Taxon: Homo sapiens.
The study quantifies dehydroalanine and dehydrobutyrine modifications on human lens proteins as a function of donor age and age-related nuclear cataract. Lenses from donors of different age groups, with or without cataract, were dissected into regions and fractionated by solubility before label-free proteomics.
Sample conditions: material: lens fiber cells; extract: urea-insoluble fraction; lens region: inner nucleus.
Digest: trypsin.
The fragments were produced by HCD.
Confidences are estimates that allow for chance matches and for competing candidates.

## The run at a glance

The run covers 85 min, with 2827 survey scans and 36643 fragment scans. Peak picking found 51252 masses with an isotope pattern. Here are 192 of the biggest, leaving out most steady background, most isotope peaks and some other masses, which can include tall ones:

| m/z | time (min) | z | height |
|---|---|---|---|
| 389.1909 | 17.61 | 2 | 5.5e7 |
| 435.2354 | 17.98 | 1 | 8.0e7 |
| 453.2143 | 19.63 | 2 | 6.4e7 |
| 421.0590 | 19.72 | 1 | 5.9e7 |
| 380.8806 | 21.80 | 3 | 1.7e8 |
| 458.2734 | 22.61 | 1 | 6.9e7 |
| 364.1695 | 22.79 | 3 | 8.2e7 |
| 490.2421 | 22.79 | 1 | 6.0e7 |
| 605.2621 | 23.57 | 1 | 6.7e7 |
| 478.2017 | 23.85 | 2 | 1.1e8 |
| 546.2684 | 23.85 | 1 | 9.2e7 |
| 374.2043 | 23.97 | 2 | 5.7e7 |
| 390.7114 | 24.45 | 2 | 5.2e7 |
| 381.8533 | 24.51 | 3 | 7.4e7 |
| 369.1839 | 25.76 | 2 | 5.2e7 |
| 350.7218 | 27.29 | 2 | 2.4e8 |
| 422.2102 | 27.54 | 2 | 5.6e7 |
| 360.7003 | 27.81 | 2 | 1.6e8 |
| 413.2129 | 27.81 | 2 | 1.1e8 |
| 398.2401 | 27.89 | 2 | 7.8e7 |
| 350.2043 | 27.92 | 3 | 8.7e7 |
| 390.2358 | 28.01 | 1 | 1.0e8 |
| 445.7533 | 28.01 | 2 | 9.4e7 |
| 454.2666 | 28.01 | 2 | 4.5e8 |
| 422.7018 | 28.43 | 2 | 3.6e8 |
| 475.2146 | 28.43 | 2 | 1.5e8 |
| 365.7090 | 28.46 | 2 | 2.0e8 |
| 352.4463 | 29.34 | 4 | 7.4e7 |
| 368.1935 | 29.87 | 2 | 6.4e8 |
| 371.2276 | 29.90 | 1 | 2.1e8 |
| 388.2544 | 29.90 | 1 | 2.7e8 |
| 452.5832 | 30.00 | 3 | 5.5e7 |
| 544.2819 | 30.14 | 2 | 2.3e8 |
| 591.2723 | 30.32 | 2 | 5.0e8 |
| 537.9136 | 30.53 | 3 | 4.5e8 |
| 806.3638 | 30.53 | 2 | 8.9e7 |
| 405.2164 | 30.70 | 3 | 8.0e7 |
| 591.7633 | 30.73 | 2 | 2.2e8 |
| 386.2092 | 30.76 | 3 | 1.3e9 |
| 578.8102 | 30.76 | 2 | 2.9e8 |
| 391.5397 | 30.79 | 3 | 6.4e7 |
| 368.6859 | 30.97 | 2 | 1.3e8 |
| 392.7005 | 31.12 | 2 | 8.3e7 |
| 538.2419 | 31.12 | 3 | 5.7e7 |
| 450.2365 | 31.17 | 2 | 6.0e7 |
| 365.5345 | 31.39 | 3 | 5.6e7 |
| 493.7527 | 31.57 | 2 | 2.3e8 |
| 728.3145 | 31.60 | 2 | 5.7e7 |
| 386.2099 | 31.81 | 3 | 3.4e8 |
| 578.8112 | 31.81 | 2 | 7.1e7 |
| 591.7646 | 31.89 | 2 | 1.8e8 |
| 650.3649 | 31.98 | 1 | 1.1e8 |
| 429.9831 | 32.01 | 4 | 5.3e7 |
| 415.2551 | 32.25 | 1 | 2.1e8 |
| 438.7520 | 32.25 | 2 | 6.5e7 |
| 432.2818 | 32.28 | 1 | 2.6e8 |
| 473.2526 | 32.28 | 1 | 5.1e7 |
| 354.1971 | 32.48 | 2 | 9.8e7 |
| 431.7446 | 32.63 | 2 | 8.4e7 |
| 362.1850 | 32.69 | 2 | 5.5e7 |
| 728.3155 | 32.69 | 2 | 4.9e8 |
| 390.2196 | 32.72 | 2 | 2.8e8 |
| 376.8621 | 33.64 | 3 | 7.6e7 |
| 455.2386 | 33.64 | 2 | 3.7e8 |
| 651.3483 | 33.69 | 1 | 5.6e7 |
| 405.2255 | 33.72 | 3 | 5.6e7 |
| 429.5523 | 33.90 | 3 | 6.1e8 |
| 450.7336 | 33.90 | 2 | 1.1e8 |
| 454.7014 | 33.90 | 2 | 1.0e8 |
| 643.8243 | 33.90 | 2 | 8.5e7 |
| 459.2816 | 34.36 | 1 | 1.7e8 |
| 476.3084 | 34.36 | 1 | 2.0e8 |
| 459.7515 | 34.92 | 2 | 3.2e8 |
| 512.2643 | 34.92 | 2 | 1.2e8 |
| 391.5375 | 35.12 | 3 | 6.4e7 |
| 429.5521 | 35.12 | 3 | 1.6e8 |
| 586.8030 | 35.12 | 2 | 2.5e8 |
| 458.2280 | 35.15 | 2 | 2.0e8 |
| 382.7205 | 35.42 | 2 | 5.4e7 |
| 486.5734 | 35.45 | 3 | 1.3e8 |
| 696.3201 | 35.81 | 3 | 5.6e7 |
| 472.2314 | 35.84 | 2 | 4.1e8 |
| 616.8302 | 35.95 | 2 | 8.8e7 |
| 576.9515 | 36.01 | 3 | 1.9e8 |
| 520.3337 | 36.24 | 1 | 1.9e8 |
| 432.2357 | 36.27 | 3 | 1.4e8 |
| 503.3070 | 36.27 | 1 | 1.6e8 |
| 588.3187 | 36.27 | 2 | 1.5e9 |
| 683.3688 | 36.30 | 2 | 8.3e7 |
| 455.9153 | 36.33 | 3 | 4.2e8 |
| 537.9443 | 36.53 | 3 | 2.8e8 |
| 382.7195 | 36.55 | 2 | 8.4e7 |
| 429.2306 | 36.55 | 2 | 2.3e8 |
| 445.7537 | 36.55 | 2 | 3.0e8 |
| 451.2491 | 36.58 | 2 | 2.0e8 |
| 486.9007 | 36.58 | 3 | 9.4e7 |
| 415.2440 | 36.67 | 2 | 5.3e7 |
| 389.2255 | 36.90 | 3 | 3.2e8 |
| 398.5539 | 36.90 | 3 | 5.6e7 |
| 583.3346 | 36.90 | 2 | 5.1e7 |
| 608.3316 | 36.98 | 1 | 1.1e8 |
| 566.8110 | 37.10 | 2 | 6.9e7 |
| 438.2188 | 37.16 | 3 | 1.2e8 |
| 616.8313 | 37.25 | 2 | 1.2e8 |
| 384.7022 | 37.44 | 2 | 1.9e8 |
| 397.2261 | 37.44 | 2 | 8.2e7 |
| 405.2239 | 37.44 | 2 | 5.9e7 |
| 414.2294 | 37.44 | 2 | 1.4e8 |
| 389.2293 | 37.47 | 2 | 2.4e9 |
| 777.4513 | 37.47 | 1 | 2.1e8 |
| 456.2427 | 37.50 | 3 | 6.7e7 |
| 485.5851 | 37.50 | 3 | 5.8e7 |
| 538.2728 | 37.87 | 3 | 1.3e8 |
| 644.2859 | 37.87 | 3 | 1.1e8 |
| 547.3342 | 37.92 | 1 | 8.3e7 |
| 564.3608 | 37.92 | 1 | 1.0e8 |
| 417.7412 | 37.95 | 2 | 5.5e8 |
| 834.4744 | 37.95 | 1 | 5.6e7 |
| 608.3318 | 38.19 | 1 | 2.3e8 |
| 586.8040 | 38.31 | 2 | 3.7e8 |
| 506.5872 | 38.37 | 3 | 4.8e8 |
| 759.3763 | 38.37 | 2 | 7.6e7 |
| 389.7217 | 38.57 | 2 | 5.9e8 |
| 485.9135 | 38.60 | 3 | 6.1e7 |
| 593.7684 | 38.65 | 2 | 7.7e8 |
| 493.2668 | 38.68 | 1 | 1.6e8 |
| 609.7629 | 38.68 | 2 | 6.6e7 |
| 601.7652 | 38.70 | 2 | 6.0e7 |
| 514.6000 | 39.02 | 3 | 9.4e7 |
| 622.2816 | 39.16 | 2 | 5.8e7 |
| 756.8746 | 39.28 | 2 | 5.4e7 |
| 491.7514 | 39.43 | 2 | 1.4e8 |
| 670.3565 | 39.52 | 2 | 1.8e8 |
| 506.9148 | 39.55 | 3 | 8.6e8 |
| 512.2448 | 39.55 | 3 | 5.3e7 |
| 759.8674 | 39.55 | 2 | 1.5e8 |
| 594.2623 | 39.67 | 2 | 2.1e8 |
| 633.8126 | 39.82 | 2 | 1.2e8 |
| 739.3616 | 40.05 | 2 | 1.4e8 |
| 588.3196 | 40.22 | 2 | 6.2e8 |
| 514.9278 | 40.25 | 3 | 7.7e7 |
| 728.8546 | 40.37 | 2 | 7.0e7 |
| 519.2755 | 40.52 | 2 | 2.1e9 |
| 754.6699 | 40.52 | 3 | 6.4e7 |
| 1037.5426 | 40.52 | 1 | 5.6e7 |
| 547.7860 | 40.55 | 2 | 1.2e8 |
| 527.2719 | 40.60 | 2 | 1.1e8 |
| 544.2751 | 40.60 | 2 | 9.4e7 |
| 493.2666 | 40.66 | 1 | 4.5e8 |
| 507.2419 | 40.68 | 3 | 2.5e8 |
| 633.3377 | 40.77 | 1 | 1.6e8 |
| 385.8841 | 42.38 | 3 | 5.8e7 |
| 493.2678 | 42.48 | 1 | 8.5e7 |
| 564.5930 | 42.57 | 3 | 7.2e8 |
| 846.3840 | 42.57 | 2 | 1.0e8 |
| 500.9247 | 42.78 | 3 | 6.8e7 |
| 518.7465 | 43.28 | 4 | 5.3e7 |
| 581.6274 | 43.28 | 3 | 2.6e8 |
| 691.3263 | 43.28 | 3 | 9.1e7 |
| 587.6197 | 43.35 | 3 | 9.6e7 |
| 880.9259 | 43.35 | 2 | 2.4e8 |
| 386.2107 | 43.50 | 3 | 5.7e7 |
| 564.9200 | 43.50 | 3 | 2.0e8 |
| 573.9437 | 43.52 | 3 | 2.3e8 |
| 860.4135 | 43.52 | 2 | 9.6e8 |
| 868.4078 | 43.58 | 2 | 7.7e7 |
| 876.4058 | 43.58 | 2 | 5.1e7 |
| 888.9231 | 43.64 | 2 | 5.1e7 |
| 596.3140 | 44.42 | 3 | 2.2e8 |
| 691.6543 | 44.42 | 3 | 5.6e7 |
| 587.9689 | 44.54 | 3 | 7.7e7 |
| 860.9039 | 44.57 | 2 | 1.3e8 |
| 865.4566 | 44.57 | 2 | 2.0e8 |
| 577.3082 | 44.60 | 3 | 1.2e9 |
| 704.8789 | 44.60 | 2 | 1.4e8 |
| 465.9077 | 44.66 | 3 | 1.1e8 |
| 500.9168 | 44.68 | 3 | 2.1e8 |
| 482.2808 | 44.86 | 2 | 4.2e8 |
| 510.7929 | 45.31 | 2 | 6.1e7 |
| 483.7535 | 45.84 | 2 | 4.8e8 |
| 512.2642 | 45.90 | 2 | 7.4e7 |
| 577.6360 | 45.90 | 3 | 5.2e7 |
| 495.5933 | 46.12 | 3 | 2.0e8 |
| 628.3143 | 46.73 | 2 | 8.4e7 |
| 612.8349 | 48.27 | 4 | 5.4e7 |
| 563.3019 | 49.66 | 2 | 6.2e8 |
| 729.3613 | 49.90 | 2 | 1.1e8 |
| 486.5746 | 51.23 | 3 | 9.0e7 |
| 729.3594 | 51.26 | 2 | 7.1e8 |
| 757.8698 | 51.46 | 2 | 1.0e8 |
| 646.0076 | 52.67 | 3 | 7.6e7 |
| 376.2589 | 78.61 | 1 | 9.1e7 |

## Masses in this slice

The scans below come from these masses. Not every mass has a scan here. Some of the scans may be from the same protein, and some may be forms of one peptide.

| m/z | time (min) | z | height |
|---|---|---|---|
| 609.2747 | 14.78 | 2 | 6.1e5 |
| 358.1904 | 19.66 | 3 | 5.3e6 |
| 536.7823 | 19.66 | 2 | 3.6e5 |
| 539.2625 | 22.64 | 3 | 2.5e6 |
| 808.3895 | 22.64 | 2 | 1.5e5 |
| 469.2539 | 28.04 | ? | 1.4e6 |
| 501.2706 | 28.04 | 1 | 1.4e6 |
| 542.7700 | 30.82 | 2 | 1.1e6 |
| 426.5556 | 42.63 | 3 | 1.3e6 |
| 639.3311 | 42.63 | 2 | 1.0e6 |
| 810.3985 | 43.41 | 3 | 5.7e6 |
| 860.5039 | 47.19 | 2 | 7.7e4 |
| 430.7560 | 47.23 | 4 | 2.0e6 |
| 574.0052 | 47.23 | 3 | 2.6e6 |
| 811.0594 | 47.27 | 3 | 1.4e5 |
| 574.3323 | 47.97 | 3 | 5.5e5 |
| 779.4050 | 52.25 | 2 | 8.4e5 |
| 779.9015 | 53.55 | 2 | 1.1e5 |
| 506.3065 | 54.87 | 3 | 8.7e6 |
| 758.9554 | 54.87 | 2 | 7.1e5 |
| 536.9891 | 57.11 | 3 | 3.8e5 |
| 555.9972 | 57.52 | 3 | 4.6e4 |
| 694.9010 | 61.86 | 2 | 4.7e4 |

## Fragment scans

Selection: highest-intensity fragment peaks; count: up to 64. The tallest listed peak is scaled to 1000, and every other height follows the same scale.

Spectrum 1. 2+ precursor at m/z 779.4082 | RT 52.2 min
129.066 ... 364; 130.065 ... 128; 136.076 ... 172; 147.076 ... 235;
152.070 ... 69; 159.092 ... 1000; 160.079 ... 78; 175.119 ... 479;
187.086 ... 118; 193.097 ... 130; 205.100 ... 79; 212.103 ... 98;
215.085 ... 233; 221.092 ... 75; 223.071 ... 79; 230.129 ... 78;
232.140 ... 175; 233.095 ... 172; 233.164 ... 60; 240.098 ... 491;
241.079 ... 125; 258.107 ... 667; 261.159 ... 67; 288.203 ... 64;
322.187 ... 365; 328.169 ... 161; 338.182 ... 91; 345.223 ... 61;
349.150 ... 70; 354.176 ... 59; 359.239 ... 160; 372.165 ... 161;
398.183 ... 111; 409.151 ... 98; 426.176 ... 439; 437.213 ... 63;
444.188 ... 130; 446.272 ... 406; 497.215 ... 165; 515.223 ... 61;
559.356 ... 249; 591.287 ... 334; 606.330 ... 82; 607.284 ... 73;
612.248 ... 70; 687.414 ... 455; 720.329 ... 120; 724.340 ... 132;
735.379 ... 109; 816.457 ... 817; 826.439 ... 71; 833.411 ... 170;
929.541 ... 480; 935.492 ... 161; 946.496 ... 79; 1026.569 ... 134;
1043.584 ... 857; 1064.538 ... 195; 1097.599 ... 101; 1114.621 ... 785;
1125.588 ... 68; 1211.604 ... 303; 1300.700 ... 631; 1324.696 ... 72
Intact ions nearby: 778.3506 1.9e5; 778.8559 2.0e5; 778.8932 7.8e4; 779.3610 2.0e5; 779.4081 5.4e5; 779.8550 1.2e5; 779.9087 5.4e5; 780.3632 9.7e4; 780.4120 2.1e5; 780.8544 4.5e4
Peak labels: 175.119 -> y1 +R | 288.203 -> y2 +I | 359.239 -> y3 +A | 446.272 -> y4 +S | 559.356 -> y5 +L | 687.414 -> y6 +Q | 816.457 -> y7 +E | 929.541 -> y8 +L | 1043.584 -> y9 +N | 1114.621 -> y10 +A | 1300.700 -> y11 +W | 258.107 -> b2 +EQ | 444.188 -> b3 +W | 515.223 -> b4 +A | 1097.599 -> y10-NH3 | 240.098 -> b2-H2O | 241.079 -> b2-NH3 | 426.176 -> b3-H2O | 497.215 -> b4-H2O | 724.340 -> b6-H2O | 372.165 -> int. WAN | 159.092 -> Imm-W
Best candidate: EQWANLEQLSAIR
Probability: 0.99
Protein: Spectrin beta chain, non-erythrocytic 1 (SPTBN1, Q01082)

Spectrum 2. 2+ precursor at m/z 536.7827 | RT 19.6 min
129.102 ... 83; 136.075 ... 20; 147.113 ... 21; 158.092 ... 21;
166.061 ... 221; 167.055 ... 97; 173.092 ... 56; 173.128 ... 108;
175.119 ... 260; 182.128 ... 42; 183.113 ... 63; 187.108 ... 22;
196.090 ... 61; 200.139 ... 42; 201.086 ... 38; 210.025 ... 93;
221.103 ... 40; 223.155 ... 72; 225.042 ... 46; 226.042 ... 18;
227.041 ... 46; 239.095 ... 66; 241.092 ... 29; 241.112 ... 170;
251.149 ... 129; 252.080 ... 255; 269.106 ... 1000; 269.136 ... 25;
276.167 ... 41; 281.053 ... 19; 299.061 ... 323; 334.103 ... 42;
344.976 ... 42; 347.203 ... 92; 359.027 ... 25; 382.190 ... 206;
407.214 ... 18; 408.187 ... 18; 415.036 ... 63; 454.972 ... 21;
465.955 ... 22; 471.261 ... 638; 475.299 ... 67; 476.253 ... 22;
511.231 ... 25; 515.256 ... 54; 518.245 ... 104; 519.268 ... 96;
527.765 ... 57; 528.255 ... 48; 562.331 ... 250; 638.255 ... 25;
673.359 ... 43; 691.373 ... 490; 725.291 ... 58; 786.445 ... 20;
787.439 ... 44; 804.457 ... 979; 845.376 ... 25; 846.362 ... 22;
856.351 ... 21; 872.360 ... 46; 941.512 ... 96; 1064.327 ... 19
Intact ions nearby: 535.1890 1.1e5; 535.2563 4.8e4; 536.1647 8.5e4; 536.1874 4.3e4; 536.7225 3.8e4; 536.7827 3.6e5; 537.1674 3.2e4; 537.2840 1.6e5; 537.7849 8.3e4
Peak labels: 175.119 -> y1 +R | 276.167 -> y2 +T | 347.203 -> y3 +A | 475.299 -> y4 +K | 562.331 -> y5 +S | 691.373 -> y6 +E | 804.457 -> y7 +L | 941.512 -> y8 +H | 471.261 -> y8++ | 269.106 -> b2 +MH | 382.190 -> b3 +L | 511.231 -> b4 +E | 158.092 -> y1-NH3 | 673.359 -> y6-H2O | 786.445 -> y7-H2O | 241.112 -> a2 | 173.092 -> int. AT | 200.139 -> int. KA | 223.155 -> int. HL-CO | 251.149 -> int. HL
Best candidate: MHLESKATR
Probability: 0.99
Protein: Phakinin (BFSP2, Q13515)

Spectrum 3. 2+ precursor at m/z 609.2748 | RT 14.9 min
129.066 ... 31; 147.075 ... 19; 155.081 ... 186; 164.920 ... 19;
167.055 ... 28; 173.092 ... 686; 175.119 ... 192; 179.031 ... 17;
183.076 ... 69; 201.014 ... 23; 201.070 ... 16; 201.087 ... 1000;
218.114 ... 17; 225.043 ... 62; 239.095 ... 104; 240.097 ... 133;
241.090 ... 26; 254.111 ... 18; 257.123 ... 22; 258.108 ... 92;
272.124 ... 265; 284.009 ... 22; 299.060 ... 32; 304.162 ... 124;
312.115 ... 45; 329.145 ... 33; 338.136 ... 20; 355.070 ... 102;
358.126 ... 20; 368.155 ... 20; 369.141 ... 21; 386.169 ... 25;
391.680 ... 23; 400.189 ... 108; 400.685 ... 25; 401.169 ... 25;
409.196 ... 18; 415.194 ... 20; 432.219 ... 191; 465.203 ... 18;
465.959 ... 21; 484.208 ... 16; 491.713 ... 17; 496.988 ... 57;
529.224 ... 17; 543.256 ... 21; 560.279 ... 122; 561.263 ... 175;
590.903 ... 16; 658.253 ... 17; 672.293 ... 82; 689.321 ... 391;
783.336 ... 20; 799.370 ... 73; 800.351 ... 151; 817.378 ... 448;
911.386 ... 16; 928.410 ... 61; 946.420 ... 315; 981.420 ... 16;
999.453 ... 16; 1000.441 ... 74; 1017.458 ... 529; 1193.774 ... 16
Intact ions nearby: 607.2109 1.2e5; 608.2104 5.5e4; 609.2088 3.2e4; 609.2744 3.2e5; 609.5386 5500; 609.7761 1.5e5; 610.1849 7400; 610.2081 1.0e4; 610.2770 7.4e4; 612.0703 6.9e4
Peak labels: 175.119 -> y1 +R | 304.162 -> y2 +E | 432.219 -> y3 +Q | 561.263 -> y4 +Q(deam) | 689.321 -> y5 +Q | 817.378 -> y6 +Q | 409.196 -> y6++ | 946.420 -> y7 +E | 1017.458 -> y8 +A | 201.087 -> b2 +AE | 272.124 -> b3 +A | 401.169 -> b4 +E | 529.224 -> b5 +Q | 415.194 -> y3-NH3 | 543.256 -> y4-H2O | 672.293 -> y5-NH3 | 799.370 -> y6-H2O | 800.351 -> y6-NH3 | 400.189 -> y6-H2O++ | 928.410 -> y7-H2O | 465.203 -> y7-NH3++ | 999.453 -> y8-H2O | 1000.441 -> y8-NH3 | 183.076 -> b2-H2O | 254.111 -> b3-H2O | 173.092 -> a2 | 240.097 -> int. EQ-H2O | 257.123 -> int. QQ | 258.108 -> int. EQ | 329.145 -> int. AEQ | 368.155 -> int. EQQ-H2O | 386.169 -> int. EQQ
Best candidate: AEAEQQQ(deam)QER
Probability: 0.75
Alternatives: AEAEQQ(deam)QQER, probability 0.25
Protein: Phakinin (BFSP2, Q13515)

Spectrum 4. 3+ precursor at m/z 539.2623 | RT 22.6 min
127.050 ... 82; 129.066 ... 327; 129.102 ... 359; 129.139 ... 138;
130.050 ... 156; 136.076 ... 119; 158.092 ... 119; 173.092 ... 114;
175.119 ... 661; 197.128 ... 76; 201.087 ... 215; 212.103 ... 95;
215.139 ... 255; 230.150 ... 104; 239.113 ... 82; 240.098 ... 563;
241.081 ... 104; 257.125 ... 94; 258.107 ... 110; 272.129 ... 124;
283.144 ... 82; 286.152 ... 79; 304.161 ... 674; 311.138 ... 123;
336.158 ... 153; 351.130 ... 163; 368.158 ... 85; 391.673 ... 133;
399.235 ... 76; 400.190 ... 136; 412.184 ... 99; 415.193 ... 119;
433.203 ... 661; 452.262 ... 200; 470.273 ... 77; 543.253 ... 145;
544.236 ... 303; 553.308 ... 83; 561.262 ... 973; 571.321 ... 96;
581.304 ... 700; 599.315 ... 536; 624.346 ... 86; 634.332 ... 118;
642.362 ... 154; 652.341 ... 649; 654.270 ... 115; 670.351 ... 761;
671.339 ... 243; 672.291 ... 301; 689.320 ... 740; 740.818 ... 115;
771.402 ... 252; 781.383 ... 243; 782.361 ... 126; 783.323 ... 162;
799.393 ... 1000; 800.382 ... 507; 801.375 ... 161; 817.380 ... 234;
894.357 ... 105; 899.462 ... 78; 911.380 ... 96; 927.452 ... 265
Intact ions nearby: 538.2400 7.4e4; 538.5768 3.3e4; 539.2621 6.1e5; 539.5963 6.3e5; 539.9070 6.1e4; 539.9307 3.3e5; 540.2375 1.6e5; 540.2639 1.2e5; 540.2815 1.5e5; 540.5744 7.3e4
Peak labels: 175.119 -> y1 +R | 304.161 -> y2 +E | 433.203 -> y3 +Q(deam) | 561.262 -> y4 +Q | 689.320 -> y5 +Q | 817.380 -> y6 +Q | 399.235 -> b3 +EIR | 470.273 -> b4 +A | 599.315 -> b5 +E | 670.351 -> b6 +A | 799.393 -> b7 +E | 927.452 -> b8 +Q | 158.092 -> y1-NH3 | 286.152 -> y2-H2O | 415.193 -> y3-H2O | 543.253 -> y4-H2O | 544.236 -> y4-NH3 | 272.129 -> y4-H2O++ | 672.291 -> y5-NH3 | 336.158 -> y5-H2O++ | 400.190 -> y6-H2O++ | 452.262 -> b4-H2O | 581.304 -> b5-H2O | 652.341 -> b6-H2O | 781.383 -> b7-H2O | 782.361 -> b7-NH3 | 215.139 -> a2 | 571.321 -> a5 | 771.402 -> a7 | 899.462 -> a8 | 173.092 -> int. AE-CO | 201.087 -> int. AE | 240.098 -> int. EQ-H2O | 257.125 -> int. QQ | 258.107 -> int. EQ
Best candidate: EIRAEAEQQQQ(deam)ER
Probability: 0.99
Protein: Phakinin (BFSP2, Q13515)

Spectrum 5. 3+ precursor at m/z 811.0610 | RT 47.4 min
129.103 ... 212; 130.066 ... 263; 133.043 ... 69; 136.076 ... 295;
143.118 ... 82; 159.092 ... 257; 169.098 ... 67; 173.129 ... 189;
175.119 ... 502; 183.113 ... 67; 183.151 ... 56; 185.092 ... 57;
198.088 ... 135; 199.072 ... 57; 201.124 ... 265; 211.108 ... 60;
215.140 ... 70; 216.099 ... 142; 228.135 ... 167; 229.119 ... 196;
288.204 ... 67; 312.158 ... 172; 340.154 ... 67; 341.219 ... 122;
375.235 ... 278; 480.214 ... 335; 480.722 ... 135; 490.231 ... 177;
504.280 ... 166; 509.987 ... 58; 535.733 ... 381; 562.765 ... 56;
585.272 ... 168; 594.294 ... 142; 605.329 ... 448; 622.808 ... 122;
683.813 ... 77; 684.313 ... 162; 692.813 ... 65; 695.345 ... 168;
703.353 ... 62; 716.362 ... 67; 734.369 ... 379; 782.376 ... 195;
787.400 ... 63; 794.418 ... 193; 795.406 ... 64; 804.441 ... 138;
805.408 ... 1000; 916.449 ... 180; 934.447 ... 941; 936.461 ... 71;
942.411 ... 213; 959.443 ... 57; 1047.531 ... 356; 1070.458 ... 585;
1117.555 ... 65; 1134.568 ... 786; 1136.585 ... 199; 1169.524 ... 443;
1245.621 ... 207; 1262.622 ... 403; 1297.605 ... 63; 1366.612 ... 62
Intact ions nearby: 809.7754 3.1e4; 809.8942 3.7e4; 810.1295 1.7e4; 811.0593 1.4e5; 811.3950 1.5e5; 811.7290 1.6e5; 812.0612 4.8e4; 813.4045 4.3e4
Peak labels: 175.119 -> y1 +R | 288.204 -> y2 +L | 375.235 -> y3 +S | 504.280 -> y4 +E | 605.329 -> y5 +T | 734.369 -> y6 +E | 805.408 -> y7 +A | 934.447 -> y8 +Q(deam) | 1047.531 -> y9 +L | 1134.568 -> y10 +S | 1262.622 -> y11 +Q | 229.119 -> b2 +VE | 594.294 -> b5 +LHN(deam) | 695.345 -> b6 +T | 782.376 -> b7 +S | 942.411 -> b8 +C(cam) | 1070.458 -> b9 +Q | 535.733 -> b9++ | 1169.524 -> b10 +V | 585.272 -> b10++ | 1297.605 -> b11 +Q | 692.813 -> b12++ +S | 716.362 -> y6-H2O | 787.400 -> y7-H2O | 916.449 -> y8-H2O | 1117.555 -> y10-NH3 | 622.808 -> y11-H2O++ | 211.108 -> b2-H2O | 1366.612 -> b12-H2O | 683.813 -> b12-H2O++ | 201.124 -> a2 | 198.088 -> int. QS-H2O | 216.099 -> int. QS | 228.135 -> int. QV | 133.043 -> Imm-C(cam)
Best candidate: VELHN(deam)TSC(cam)QVQSLQ(deam)AETESLR
Probability: 0.95
Protein: Phakinin (BFSP2, Q13515)

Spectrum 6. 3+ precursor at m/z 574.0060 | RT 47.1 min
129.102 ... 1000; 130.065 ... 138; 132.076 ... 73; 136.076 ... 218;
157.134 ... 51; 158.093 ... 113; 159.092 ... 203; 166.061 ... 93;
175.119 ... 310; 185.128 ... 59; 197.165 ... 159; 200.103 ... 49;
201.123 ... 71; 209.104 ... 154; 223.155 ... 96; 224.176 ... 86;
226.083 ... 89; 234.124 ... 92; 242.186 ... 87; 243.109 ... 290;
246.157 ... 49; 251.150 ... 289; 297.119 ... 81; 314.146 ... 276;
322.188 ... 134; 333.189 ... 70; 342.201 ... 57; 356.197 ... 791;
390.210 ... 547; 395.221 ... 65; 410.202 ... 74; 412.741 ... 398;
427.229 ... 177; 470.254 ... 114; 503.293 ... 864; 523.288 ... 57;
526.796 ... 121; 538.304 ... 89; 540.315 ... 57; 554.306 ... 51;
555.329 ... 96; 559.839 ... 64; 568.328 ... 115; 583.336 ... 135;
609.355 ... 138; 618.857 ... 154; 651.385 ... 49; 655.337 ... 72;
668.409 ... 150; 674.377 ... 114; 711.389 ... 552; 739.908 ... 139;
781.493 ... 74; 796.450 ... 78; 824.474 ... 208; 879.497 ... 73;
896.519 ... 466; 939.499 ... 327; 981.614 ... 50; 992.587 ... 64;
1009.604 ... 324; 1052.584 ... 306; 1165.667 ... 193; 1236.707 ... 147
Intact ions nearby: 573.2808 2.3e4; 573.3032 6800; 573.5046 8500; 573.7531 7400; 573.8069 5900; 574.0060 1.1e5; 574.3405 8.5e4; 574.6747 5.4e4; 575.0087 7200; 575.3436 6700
Peak labels: 175.119 -> y1 +R | 246.157 -> y2 +A | 333.189 -> y3 +S | 390.210 -> y4 +G | 503.293 -> y5 +L | 711.389 -> y7 +HA | 356.197 -> y7++ | 824.474 -> y8 +L | 412.741 -> y8++ | 939.499 -> y9 +D | 470.254 -> y9++ | 1052.584 -> y10 +L | 526.796 -> y10++ | 1165.667 -> y11 +L | 583.336 -> y11++ | 1236.707 -> y12 +A | 618.857 -> y12++ | 739.908 -> y14++ +NQ | 796.450 -> y15++ +L | 242.186 -> b2 +KL | 555.329 -> b5 +NQA | 668.409 -> b6 +L | 781.493 -> b7 +L | 896.519 -> b8 +D | 1009.604 -> b9 +L | 609.355 -> b11++ +HA | 158.093 -> y1-NH3 | 674.377 -> y13-NH3++ | 224.176 -> b2-H2O | 651.385 -> b6-NH3 | 879.497 -> b8-NH3 | 981.614 -> a9 | 568.328 -> parent-NH3+++ | 157.134 -> int. AL-CO | 185.128 -> int. AL | 200.103 -> int. QA | 209.104 -> int. HA | 223.155 -> int. LH-CO | 243.109 -> int. NQ | 251.150 -> int. LH | 314.146 -> int. NQA | 322.188 -> int. LHA | 342.201 -> int. LLD | 427.229 -> int. LNQA
Best candidate: KLNQALLDLHALGSAR
Probability: 0.99
Protein: Ferritin light chain (FTL, P02792)

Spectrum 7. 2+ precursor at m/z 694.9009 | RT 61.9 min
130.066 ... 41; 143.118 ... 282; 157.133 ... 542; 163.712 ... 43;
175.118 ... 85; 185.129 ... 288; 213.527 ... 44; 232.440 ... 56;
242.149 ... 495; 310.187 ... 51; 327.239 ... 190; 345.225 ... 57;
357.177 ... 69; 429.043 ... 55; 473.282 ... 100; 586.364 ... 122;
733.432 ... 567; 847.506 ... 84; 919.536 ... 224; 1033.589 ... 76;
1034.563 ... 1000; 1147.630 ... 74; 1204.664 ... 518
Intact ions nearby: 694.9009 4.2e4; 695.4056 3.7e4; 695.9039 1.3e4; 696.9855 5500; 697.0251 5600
Peak labels: 175.118 -> y1 +R | 345.225 -> y3 +GL | 473.282 -> y4 +Q | 586.364 -> y5 +L | 733.432 -> y6 +F | 919.536 -> y8 +SV | 1034.563 -> y9 +S(fo) | 1147.630 -> y10 +I | 1204.664 -> y11 +G | 185.129 -> b2 +AL | 242.149 -> b3 +G | 157.133 -> a2
Best candidate: ALGIS(fo)SVFLQGLR
Probability: 0.90
Protein: Phakinin (BFSP2, Q13515)

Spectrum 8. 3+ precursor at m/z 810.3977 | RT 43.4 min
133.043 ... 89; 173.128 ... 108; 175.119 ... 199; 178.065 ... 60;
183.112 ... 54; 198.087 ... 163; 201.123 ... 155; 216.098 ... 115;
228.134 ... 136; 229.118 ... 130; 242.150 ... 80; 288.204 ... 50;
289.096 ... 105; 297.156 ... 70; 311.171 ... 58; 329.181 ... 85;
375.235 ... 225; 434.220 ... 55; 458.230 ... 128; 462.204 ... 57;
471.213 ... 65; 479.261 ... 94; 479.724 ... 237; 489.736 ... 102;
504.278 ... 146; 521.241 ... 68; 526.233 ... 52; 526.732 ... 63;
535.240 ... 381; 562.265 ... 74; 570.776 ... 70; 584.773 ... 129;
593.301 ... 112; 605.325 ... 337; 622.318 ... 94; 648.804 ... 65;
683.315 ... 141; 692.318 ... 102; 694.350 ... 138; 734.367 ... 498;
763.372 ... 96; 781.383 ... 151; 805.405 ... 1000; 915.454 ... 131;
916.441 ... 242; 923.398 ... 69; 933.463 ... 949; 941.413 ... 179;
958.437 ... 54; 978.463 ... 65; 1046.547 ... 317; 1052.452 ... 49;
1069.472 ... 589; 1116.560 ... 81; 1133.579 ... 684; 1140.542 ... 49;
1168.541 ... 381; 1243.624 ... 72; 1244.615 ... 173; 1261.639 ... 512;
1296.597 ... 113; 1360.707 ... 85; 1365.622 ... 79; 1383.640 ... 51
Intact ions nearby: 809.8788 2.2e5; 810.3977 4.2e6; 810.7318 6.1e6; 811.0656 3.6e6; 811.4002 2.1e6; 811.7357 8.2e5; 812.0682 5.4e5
Relative to scan 5, the neutral mass is about 1.99 Da lighter. Shared peaks include that scan's b2, y1, y2, y3, y4, y5, y6 and y7.
Peak labels: 175.119 -> y1 +R | 288.204 -> y2 +L | 375.235 -> y3 +S | 504.278 -> y4 +E | 605.325 -> y5 +T | 734.367 -> y6 +E | 805.405 -> y7 +A | 933.463 -> y8 +Q | 1046.547 -> y9 +L | 1133.579 -> y10 +S | 1261.639 -> y11 +Q | 1360.707 -> y12 +V | 229.118 -> b2 +VE | 479.261 -> b4 +LH | 593.301 -> b5 +N | 297.156 -> b5++ | 694.350 -> b6 +T | 781.383 -> b7 +S | 941.413 -> b8 +C(cam) | 471.213 -> b8++ | 1069.472 -> b9 +Q | 535.240 -> b9++ | 1168.541 -> b10 +V | 584.773 -> b10++ | 1296.597 -> b11 +Q | 648.804 -> b11++ | 1383.640 -> b12 +S | 692.318 -> b12++ | 915.454 -> y8-H2O | 916.441 -> y8-NH3 | 458.230 -> y8-H2O++ | 1116.560 -> y10-NH3 | 1243.624 -> y11-H2O | 1244.615 -> y11-NH3 | 622.318 -> y11-H2O++ | 763.372 -> b7-H2O | 923.398 -> b8-H2O | 462.204 -> b8-H2O++ | 1052.452 -> b9-NH3 | 526.233 -> b9-H2O++ | 526.732 -> b9-NH3++ | 1365.622 -> b12-H2O | 683.315 -> b12-H2O++ | 201.123 -> a2 | 1140.542 -> a10 | 198.087 -> int. NT-H2O | 216.098 -> int. NT | 228.134 -> int. QV | 242.150 -> int. LQ | 289.096 -> int. C(cam)Q | 311.171 -> int. QSL-H2O | 329.181 -> int. QSL | 133.043 -> Imm-C(cam)
Best candidate: VELHNTSC(cam)QVQSLQAETESLR
Probability: 0.99
Protein: Phakinin (BFSP2, Q13515)

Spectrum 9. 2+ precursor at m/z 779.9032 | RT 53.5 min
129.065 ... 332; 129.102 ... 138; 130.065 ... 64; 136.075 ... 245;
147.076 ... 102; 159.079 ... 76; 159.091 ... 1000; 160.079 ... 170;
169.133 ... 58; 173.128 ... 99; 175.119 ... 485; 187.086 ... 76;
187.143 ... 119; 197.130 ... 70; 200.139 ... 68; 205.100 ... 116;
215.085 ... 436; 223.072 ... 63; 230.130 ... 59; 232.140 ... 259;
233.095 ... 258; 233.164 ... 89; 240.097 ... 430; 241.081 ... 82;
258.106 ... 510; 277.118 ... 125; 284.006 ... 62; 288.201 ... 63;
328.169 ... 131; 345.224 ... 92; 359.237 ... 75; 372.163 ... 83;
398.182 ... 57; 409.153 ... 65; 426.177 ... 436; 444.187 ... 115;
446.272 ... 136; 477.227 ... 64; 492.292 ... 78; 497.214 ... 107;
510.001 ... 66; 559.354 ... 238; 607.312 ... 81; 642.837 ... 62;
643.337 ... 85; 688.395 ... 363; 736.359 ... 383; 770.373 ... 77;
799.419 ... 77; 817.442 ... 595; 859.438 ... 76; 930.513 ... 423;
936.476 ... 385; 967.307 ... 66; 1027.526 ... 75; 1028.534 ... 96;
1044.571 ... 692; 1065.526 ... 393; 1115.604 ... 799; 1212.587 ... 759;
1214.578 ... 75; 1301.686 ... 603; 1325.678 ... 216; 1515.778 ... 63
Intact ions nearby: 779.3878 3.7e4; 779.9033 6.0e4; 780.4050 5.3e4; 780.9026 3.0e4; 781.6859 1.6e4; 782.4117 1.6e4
Against scan 1, the neutral mass is about 0.99 Da heavier. The peaks in common include scan 1's b2, b3, y1, y2, y3, y4 and y5. Moved by the same mass: that scan's y6 to 688.395, y7 to 817.442, y8 to 930.513, y9 to 1044.571, y10 to 1115.604.
Peak labels: 175.119 -> y1 +R | 288.201 -> y2 +I | 359.237 -> y3 +A | 446.272 -> y4 +S | 559.354 -> y5 +L | 688.395 -> y6 +Q(deam) | 817.442 -> y7 +E | 930.513 -> y8 +L | 1044.571 -> y9 +N | 1115.604 -> y10 +A | 1301.686 -> y11 +W | 258.106 -> b2 +EQ | 444.187 -> b3 +W | 799.419 -> y7-H2O | 1027.526 -> y9-NH3 | 642.837 -> y11-NH3++ | 240.097 -> b2-H2O | 241.081 -> b2-NH3 | 426.177 -> b3-H2O | 497.214 -> b4-H2O | 372.163 -> int. WAN | 159.091 -> Imm-W | 643.337 -> y11-NH3++ iso1 | 1028.534 -> y9-NH3 iso1
Best candidate: EQWANLEQ(deam)LSAIR
Probability: 0.99
Protein: Spectrin beta chain, non-erythrocytic 1 (SPTBN1, Q01082)

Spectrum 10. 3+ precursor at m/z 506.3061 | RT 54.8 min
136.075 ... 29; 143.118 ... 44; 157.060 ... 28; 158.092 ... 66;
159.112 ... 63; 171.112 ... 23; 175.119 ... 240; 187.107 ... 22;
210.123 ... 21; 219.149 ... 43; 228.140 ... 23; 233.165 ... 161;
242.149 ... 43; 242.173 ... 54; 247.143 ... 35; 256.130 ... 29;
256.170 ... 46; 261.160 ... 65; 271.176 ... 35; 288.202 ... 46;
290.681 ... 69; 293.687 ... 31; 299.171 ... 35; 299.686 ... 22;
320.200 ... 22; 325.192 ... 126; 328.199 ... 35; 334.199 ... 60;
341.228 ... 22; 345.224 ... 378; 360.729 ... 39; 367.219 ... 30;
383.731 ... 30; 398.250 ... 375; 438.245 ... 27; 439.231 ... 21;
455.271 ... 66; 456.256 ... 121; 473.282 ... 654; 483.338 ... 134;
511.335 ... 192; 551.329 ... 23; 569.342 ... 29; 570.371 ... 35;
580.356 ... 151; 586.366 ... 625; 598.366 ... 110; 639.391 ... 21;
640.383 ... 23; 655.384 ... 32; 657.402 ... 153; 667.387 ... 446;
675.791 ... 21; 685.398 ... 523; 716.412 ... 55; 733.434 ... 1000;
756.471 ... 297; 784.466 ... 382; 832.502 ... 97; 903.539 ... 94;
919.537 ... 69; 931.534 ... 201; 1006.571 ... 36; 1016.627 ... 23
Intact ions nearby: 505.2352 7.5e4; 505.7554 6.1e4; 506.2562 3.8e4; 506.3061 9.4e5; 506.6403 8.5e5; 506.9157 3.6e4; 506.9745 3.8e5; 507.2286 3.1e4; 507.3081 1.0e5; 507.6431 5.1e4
Against scan 7, the neutral mass is about 128.11 Da heavier. Shared peaks include that scan's y1, y3, y4, y5, y6 and y8.
Peak labels: 175.119 -> y1 +R | 288.202 -> y2 +L | 345.224 -> y3 +G | 473.282 -> y4 +Q | 586.366 -> y5 +L | 293.687 -> y5++ | 733.434 -> y6 +F | 367.219 -> y6++ | 832.502 -> y7 +V | 919.537 -> y8 +S | 1006.571 -> y9 +S | 341.228 -> b3 +RAL | 398.250 -> b4 +G | 511.335 -> b5 +I | 256.170 -> b5++ | 598.366 -> b6 +S | 299.686 -> b6++ | 685.398 -> b7 +S | 784.466 -> b8 +V | 931.534 -> b9 +F | 158.092 -> y1-NH3 | 271.176 -> y2-NH3 | 328.199 -> y3-NH3 | 455.271 -> y4-H2O | 456.256 -> y4-NH3 | 569.342 -> y5-NH3 | 716.412 -> y6-NH3 | 551.329 -> y10-H2O++ | 580.356 -> b6-H2O | 290.681 -> b6-H2O++ | 667.387 -> b7-H2O | 334.199 -> b7-H2O++ | 383.731 -> b8-H2O++ | 483.338 -> a5 | 570.371 -> a6 | 657.402 -> a7 | 756.471 -> a8 | 903.539 -> a9 | 143.118 -> int. LG-CO | 159.112 -> int. SV-CO | 171.112 -> int. LG | 187.107 -> int. SV | 219.149 -> int. VF-CO | 233.165 -> int. FL-CO | 242.149 -> int. LQ | 247.143 -> int. VF | 261.160 -> int. FL | 299.171 -> int. LQG
Best candidate: RALGISSVFLQGLR
Probability: 0.99
Protein: Phakinin (BFSP2, Q13515)

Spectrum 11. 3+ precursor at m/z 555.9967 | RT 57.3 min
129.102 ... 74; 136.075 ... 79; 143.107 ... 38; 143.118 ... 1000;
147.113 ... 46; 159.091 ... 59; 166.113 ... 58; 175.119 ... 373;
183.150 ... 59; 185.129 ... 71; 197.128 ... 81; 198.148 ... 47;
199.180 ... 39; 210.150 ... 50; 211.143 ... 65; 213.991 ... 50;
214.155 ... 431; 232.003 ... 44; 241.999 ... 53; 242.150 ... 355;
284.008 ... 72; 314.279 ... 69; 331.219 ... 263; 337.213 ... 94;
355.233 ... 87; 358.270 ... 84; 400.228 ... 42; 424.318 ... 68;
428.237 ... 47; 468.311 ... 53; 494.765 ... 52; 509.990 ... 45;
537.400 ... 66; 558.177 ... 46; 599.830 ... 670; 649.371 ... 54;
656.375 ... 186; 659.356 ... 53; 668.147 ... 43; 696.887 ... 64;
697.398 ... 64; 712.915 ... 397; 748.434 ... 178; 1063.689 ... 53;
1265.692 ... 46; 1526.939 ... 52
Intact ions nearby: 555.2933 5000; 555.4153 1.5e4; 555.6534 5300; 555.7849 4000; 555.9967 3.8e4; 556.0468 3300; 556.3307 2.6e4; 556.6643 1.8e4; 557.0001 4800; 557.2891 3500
Peak labels: 175.119 -> y1 +R | 331.219 -> y2 +R | 166.113 -> y2++ | 494.765 -> y8++ | 599.830 -> y10++ +PL | 656.375 -> y11++ +L | 712.915 -> y12++ +L | 748.434 -> y13++ +A | 242.150 -> b2 +(cam)-IA | 355.233 -> b3 +L | 428.237 -> y3-H2O | 143.118 -> a1 | 214.155 -> a2 | 183.150 -> int. LP-CO | 185.129 -> int. AL | 211.143 -> int. LP
Best candidate: (cam)-IALLPLLQAETDRR
Probability: 0.85
Protein: NADH dehydrogenase [ubiquinone] 1 alpha subcomplex subunit 13 (NDUFA13, Q9P0J0)

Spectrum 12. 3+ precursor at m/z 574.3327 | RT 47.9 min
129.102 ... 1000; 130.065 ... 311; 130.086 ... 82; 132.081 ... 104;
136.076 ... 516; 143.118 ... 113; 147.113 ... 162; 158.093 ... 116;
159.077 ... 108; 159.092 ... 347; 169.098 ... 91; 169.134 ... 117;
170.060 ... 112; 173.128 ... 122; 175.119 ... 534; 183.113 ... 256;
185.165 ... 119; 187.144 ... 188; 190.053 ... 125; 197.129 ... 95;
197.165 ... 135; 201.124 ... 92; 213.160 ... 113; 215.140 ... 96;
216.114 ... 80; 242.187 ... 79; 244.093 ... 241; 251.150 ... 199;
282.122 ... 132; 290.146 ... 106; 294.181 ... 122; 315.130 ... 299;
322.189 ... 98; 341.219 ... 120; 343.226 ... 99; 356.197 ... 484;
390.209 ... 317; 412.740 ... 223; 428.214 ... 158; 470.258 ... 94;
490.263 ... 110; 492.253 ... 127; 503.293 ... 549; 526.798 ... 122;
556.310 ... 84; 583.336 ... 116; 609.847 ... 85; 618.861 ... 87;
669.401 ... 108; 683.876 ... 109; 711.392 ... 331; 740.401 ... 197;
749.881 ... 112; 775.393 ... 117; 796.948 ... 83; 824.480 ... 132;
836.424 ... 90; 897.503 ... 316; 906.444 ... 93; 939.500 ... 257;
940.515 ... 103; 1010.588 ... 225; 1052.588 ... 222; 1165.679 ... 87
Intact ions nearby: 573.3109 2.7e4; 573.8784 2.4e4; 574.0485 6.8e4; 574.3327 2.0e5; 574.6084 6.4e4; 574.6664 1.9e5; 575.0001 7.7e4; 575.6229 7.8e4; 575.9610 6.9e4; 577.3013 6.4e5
Against scan 6, the neutral mass is about 0.98 Da heavier. The peaks in common include scan 6's y8++, y9, y9++, y10, y10++, y11, y11++ and y12++. Moved by the same mass, divided by the ion's charge: scan 6's b5 to 556.310, b6 to 669.401, b8 to 897.503, b9 to 1010.588, b11++ to 609.847.
Peak labels: 175.119 -> y1 +R | 390.209 -> y4 +GSA | 503.293 -> y5 +L | 711.392 -> y7 +HA | 356.197 -> y7++ | 824.480 -> y8 +L | 412.740 -> y8++ | 939.500 -> y9 +D | 470.258 -> y9++ | 1052.588 -> y10 +L | 526.798 -> y10++ | 1165.679 -> y11 +L | 583.336 -> y11++ | 618.861 -> y12++ +A | 740.401 -> y14++ +N(deam)Q | 796.948 -> y15++ +L | 242.187 -> b2 +KL | 556.310 -> b5 +N(deam)QA | 669.401 -> b6 +L | 897.503 -> b8 +LD | 1010.588 -> b9 +L | 609.847 -> b11++ +HA | 158.093 -> y1-NH3 | 159.077 -> int. SA | 244.093 -> int. N(deam)Q | 251.150 -> int. LH | 315.130 -> int. N(deam)QA | 322.189 -> int. LHA | 428.214 -> int. LN(deam)QA
Best candidate: KLN(deam)QALLDLHALGSAR
Probability: 0.55
Alternatives: KLNQ(deam)ALLDLHALGSAR, probability 0.45
Protein: Ferritin light chain (FTL, P02792)

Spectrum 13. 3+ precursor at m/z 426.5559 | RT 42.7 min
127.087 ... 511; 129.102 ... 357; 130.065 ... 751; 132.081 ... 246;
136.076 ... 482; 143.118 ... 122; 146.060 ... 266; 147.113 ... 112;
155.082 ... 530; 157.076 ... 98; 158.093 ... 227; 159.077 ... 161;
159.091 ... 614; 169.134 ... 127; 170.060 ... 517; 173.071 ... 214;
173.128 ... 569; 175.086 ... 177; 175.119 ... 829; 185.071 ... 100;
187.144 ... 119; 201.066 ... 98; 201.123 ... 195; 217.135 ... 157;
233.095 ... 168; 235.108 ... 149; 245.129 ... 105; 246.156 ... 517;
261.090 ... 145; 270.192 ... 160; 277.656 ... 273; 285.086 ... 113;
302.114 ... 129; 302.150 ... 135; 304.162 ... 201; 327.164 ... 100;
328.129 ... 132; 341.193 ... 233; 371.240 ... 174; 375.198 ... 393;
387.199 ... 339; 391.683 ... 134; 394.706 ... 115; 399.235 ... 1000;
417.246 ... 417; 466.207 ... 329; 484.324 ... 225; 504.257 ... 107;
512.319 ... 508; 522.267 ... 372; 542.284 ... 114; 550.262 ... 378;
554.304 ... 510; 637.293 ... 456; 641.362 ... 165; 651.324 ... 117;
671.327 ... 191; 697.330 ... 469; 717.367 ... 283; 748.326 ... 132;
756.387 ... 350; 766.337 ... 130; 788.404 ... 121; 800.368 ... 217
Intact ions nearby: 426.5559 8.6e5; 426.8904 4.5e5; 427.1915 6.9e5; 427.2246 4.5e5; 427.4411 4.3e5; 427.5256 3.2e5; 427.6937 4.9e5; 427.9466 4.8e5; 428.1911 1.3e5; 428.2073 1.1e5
Peak labels: 175.119 -> y1 +R | 246.156 -> y2 +A | 375.198 -> y3 +E | 522.267 -> y4 +F | 637.293 -> y5 +D | 766.337 -> y6 +E | 270.192 -> b2 +RL | 399.235 -> b3 +Q(deam) | 512.319 -> b4 +I | 641.362 -> b5 +E | 756.387 -> b6 +D | 158.093 -> y1-NH3 | 504.257 -> y4-H2O | 748.326 -> y6-H2O | 127.087 -> b2-NH3++ | 371.240 -> a3 | 484.324 -> a4
Best candidate: RLQ(deam)IEDFEAR
Probability: 0.99
Protein: NADH dehydrogenase [ubiquinone] 1 alpha subcomplex subunit 13 (NDUFA13, Q9P0J0)

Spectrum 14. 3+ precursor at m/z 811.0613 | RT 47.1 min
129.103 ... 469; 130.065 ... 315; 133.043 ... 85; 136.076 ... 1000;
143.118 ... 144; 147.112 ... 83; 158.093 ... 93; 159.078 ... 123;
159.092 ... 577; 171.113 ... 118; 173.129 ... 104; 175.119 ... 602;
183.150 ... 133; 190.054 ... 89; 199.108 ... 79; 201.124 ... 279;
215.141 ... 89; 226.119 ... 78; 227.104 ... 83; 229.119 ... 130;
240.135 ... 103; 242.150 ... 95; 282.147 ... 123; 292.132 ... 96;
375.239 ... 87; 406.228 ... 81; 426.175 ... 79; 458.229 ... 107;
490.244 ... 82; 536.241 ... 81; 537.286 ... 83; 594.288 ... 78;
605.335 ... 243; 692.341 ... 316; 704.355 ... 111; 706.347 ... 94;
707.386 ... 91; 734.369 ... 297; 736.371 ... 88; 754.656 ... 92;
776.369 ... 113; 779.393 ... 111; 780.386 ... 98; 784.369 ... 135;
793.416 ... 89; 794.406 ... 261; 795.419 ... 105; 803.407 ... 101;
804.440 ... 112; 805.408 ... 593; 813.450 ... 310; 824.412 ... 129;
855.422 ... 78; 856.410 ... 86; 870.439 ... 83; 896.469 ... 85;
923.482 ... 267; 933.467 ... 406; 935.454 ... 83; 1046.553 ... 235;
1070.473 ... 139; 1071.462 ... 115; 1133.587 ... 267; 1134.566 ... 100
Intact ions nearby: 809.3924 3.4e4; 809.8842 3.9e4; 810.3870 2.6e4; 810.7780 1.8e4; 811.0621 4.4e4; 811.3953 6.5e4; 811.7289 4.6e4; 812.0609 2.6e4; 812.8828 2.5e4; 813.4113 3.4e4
Peak labels: 175.119 -> y1 +R | 375.239 -> y3 +SL | 605.335 -> y5 +TE | 734.369 -> y6 +E | 805.408 -> y7 +A | 933.467 -> y8 +Q | 1046.553 -> y9 +L | 1133.587 -> y10 +S | 229.119 -> b2 +VE | 240.135 -> b4++ +LH | 594.288 -> b5 +N(deam) | 1070.473 -> b9 | 158.093 -> y1-NH3 | 458.229 -> y8-H2O++ | 736.371 -> y13-NH3++ | 201.124 -> a2 | 133.043 -> Imm-C(cam)
Best candidate: VELHN(deam)TSC(cam)QVQSLQAETESLR at M+1
Probability: 0.90
Protein: Phakinin (BFSP2, Q13515)

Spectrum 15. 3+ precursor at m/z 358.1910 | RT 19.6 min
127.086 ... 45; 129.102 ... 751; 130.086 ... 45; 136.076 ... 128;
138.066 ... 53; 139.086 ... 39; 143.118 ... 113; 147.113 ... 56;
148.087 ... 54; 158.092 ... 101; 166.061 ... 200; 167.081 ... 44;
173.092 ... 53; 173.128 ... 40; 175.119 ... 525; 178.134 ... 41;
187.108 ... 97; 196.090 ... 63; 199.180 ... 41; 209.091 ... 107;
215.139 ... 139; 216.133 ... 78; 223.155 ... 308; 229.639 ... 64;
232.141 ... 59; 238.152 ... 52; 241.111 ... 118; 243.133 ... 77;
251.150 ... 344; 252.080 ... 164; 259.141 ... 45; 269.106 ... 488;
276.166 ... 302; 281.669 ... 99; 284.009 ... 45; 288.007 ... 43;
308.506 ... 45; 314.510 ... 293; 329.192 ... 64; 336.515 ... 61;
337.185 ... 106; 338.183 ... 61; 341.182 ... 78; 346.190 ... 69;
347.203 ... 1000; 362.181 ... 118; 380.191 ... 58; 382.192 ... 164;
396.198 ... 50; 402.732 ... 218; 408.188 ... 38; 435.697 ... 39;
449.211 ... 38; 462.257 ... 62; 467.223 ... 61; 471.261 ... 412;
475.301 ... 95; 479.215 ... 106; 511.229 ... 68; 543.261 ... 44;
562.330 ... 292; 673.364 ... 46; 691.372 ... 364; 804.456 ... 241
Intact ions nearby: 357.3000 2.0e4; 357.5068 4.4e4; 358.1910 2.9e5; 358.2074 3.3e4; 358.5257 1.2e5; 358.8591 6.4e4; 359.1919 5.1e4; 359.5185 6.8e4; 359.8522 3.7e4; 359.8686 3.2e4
Same neutral mass as scan 2, in a different charge state and at about the same time. Shared peaks include scan 2's y1, y2, y3, y4, y5, y6, y7 and y8++.
Peak labels: 175.119 -> y1 +R | 276.166 -> y2 +T | 347.203 -> y3 +A | 475.301 -> y4 +K | 238.152 -> y4++ | 562.330 -> y5 +S | 281.669 -> y5++ | 691.372 -> y6 +E | 346.190 -> y6++ | 804.456 -> y7 +L | 402.732 -> y7++ | 471.261 -> y8++ +H | 314.510 -> y8+++ | 269.106 -> b2 +MH | 382.192 -> b3 +L | 511.229 -> b4 +E | 158.092 -> y1-NH3 | 259.141 -> y2-NH3 | 329.192 -> y3-H2O | 229.639 -> y4-NH3++ | 673.364 -> y6-H2O | 337.185 -> y6-H2O++ | 462.257 -> y8-H2O++ | 241.111 -> a2 | 173.092 -> int. AT | 215.139 -> int. LE-CO | 216.133 -> int. SK | 223.155 -> int. HL-CO | 243.133 -> int. LE | 251.150 -> int. HL | 362.181 -> int. HLE-H2O | 380.191 -> int. HLE | 467.223 -> int. HLES
Best candidate: MHLESKATR
Probability: 0.99
Protein: Phakinin (BFSP2, Q13515)

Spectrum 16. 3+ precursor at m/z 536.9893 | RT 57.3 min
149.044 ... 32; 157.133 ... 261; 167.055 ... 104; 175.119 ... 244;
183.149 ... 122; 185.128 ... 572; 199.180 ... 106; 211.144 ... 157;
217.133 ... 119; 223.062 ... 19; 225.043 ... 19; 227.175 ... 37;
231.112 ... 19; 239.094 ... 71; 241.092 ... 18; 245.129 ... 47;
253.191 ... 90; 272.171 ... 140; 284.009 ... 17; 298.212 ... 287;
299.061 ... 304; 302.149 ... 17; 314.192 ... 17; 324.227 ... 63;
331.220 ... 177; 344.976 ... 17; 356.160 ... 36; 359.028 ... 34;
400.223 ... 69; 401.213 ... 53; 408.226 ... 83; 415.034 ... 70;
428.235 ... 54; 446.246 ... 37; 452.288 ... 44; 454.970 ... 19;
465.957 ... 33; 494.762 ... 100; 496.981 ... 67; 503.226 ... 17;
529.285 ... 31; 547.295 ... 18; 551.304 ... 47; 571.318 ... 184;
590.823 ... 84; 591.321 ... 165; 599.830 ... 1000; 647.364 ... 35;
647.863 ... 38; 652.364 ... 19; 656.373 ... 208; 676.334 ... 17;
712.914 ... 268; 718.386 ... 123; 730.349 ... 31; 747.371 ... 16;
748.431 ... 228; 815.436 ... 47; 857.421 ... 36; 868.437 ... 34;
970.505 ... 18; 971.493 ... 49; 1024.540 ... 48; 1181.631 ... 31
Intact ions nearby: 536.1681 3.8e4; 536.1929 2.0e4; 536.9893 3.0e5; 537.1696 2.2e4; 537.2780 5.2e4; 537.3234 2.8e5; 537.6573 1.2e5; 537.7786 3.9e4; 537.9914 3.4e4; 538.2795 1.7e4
Against scan 11, the neutral mass is about 57.02 Da lighter. Shared peaks include that scan's y1, y2, y8++, y10++, y11++, y12++ and y13++. Shifted by that mass: that scan's b2 to 185.128, b3 to 298.212.
Peak labels: 175.119 -> y1 +R | 331.220 -> y2 +R | 446.246 -> y3 +D | 547.295 -> y4 +T | 676.334 -> y5 +E | 747.371 -> y6 +A | 494.762 -> y8++ +LQ | 551.304 -> y9++ +L | 599.830 -> y10++ +P | 656.373 -> y11++ +L | 712.914 -> y12++ +L | 748.431 -> y13++ +A | 185.128 -> b2 +IA | 298.212 -> b3 +L | 314.192 -> y2-NH3 | 428.235 -> y3-H2O | 529.285 -> y4-H2O | 730.349 -> y6-NH3 | 857.421 -> y7-H2O | 970.505 -> y8-H2O | 971.493 -> y8-NH3 | 1181.631 -> y10-NH3 | 590.823 -> y10-H2O++ | 591.321 -> y10-NH3++ | 647.364 -> y11-H2O++ | 647.863 -> y11-NH3++ | 157.133 -> a2 | 183.149 -> int. LP-CO | 199.180 -> int. LL-CO | 211.144 -> int. LP | 227.175 -> int. LL | 324.227 -> int. LLP | 452.288 -> int. PLLQ | 652.364 -> int. PLLQAE
Best candidate: IALLPLLQAETDRR
Probability: 0.99
Protein: NADH dehydrogenase [ubiquinone] 1 alpha subcomplex subunit 13 (NDUFA13, Q9P0J0)

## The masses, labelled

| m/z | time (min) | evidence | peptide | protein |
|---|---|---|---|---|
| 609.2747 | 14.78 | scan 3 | AEAEQQQ(deam)QER (site uncertain) | BFSP2 |
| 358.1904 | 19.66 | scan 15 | MHLESKATR | BFSP2 |
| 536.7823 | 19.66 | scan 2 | MHLESKATR | BFSP2 |
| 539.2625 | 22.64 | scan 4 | EIRAEAEQQQQ(deam)ER | BFSP2 |
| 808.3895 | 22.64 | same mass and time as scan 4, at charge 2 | EIRAEAEQQQQ(deam)ER | BFSP2 |
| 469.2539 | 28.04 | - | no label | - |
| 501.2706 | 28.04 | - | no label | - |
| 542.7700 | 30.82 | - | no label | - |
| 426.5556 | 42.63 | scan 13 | RLQ(deam)IEDFEAR | NDUFA13 |
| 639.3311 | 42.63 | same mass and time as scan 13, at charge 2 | RLQ(deam)IEDFEAR | NDUFA13 |
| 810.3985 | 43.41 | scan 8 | VELHNTSC(cam)QVQSLQAETESLR | BFSP2 |
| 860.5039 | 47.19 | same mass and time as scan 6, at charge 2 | KLNQALLDLHALGSAR | FTL |
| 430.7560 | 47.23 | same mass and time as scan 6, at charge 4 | KLNQALLDLHALGSAR | FTL |
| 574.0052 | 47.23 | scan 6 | KLNQALLDLHALGSAR | FTL |
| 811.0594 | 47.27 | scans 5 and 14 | VELHN(deam)TSC(cam)QVQSLQ(deam)AETESLR | BFSP2 |
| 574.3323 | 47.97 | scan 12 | KLN(deam)QALLDLHALGSAR (site uncertain) | FTL |
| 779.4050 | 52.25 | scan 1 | EQWANLEQLSAIR | SPTBN1 |
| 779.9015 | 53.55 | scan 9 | EQWANLEQ(deam)LSAIR | SPTBN1 |
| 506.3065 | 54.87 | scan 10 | RALGISSVFLQGLR | BFSP2 |
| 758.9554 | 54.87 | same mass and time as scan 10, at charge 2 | RALGISSVFLQGLR | BFSP2 |
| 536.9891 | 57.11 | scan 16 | IALLPLLQAETDRR | NDUFA13 |
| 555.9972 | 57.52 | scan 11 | (cam)-IALLPLLQAETDRR | NDUFA13 |
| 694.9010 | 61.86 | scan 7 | ALGIS(fo)SVFLQGLR | BFSP2 |

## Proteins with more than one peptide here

- Scans 2, 3, 4, 5, 7, 8, 10, 14 and 15: 6 peptides of Phakinin (BFSP2, Q13515). These scans cover residues 76-89, 138-146, 319-339 and 376-388 of its 415 residues.
- Scans 11, 13 and 16: 2 peptides of NADH dehydrogenase [ubiquinone] 1 alpha subcomplex subunit 13 (NDUFA13, Q9P0J0). These scans cover residues 59-82 of its 144 residues.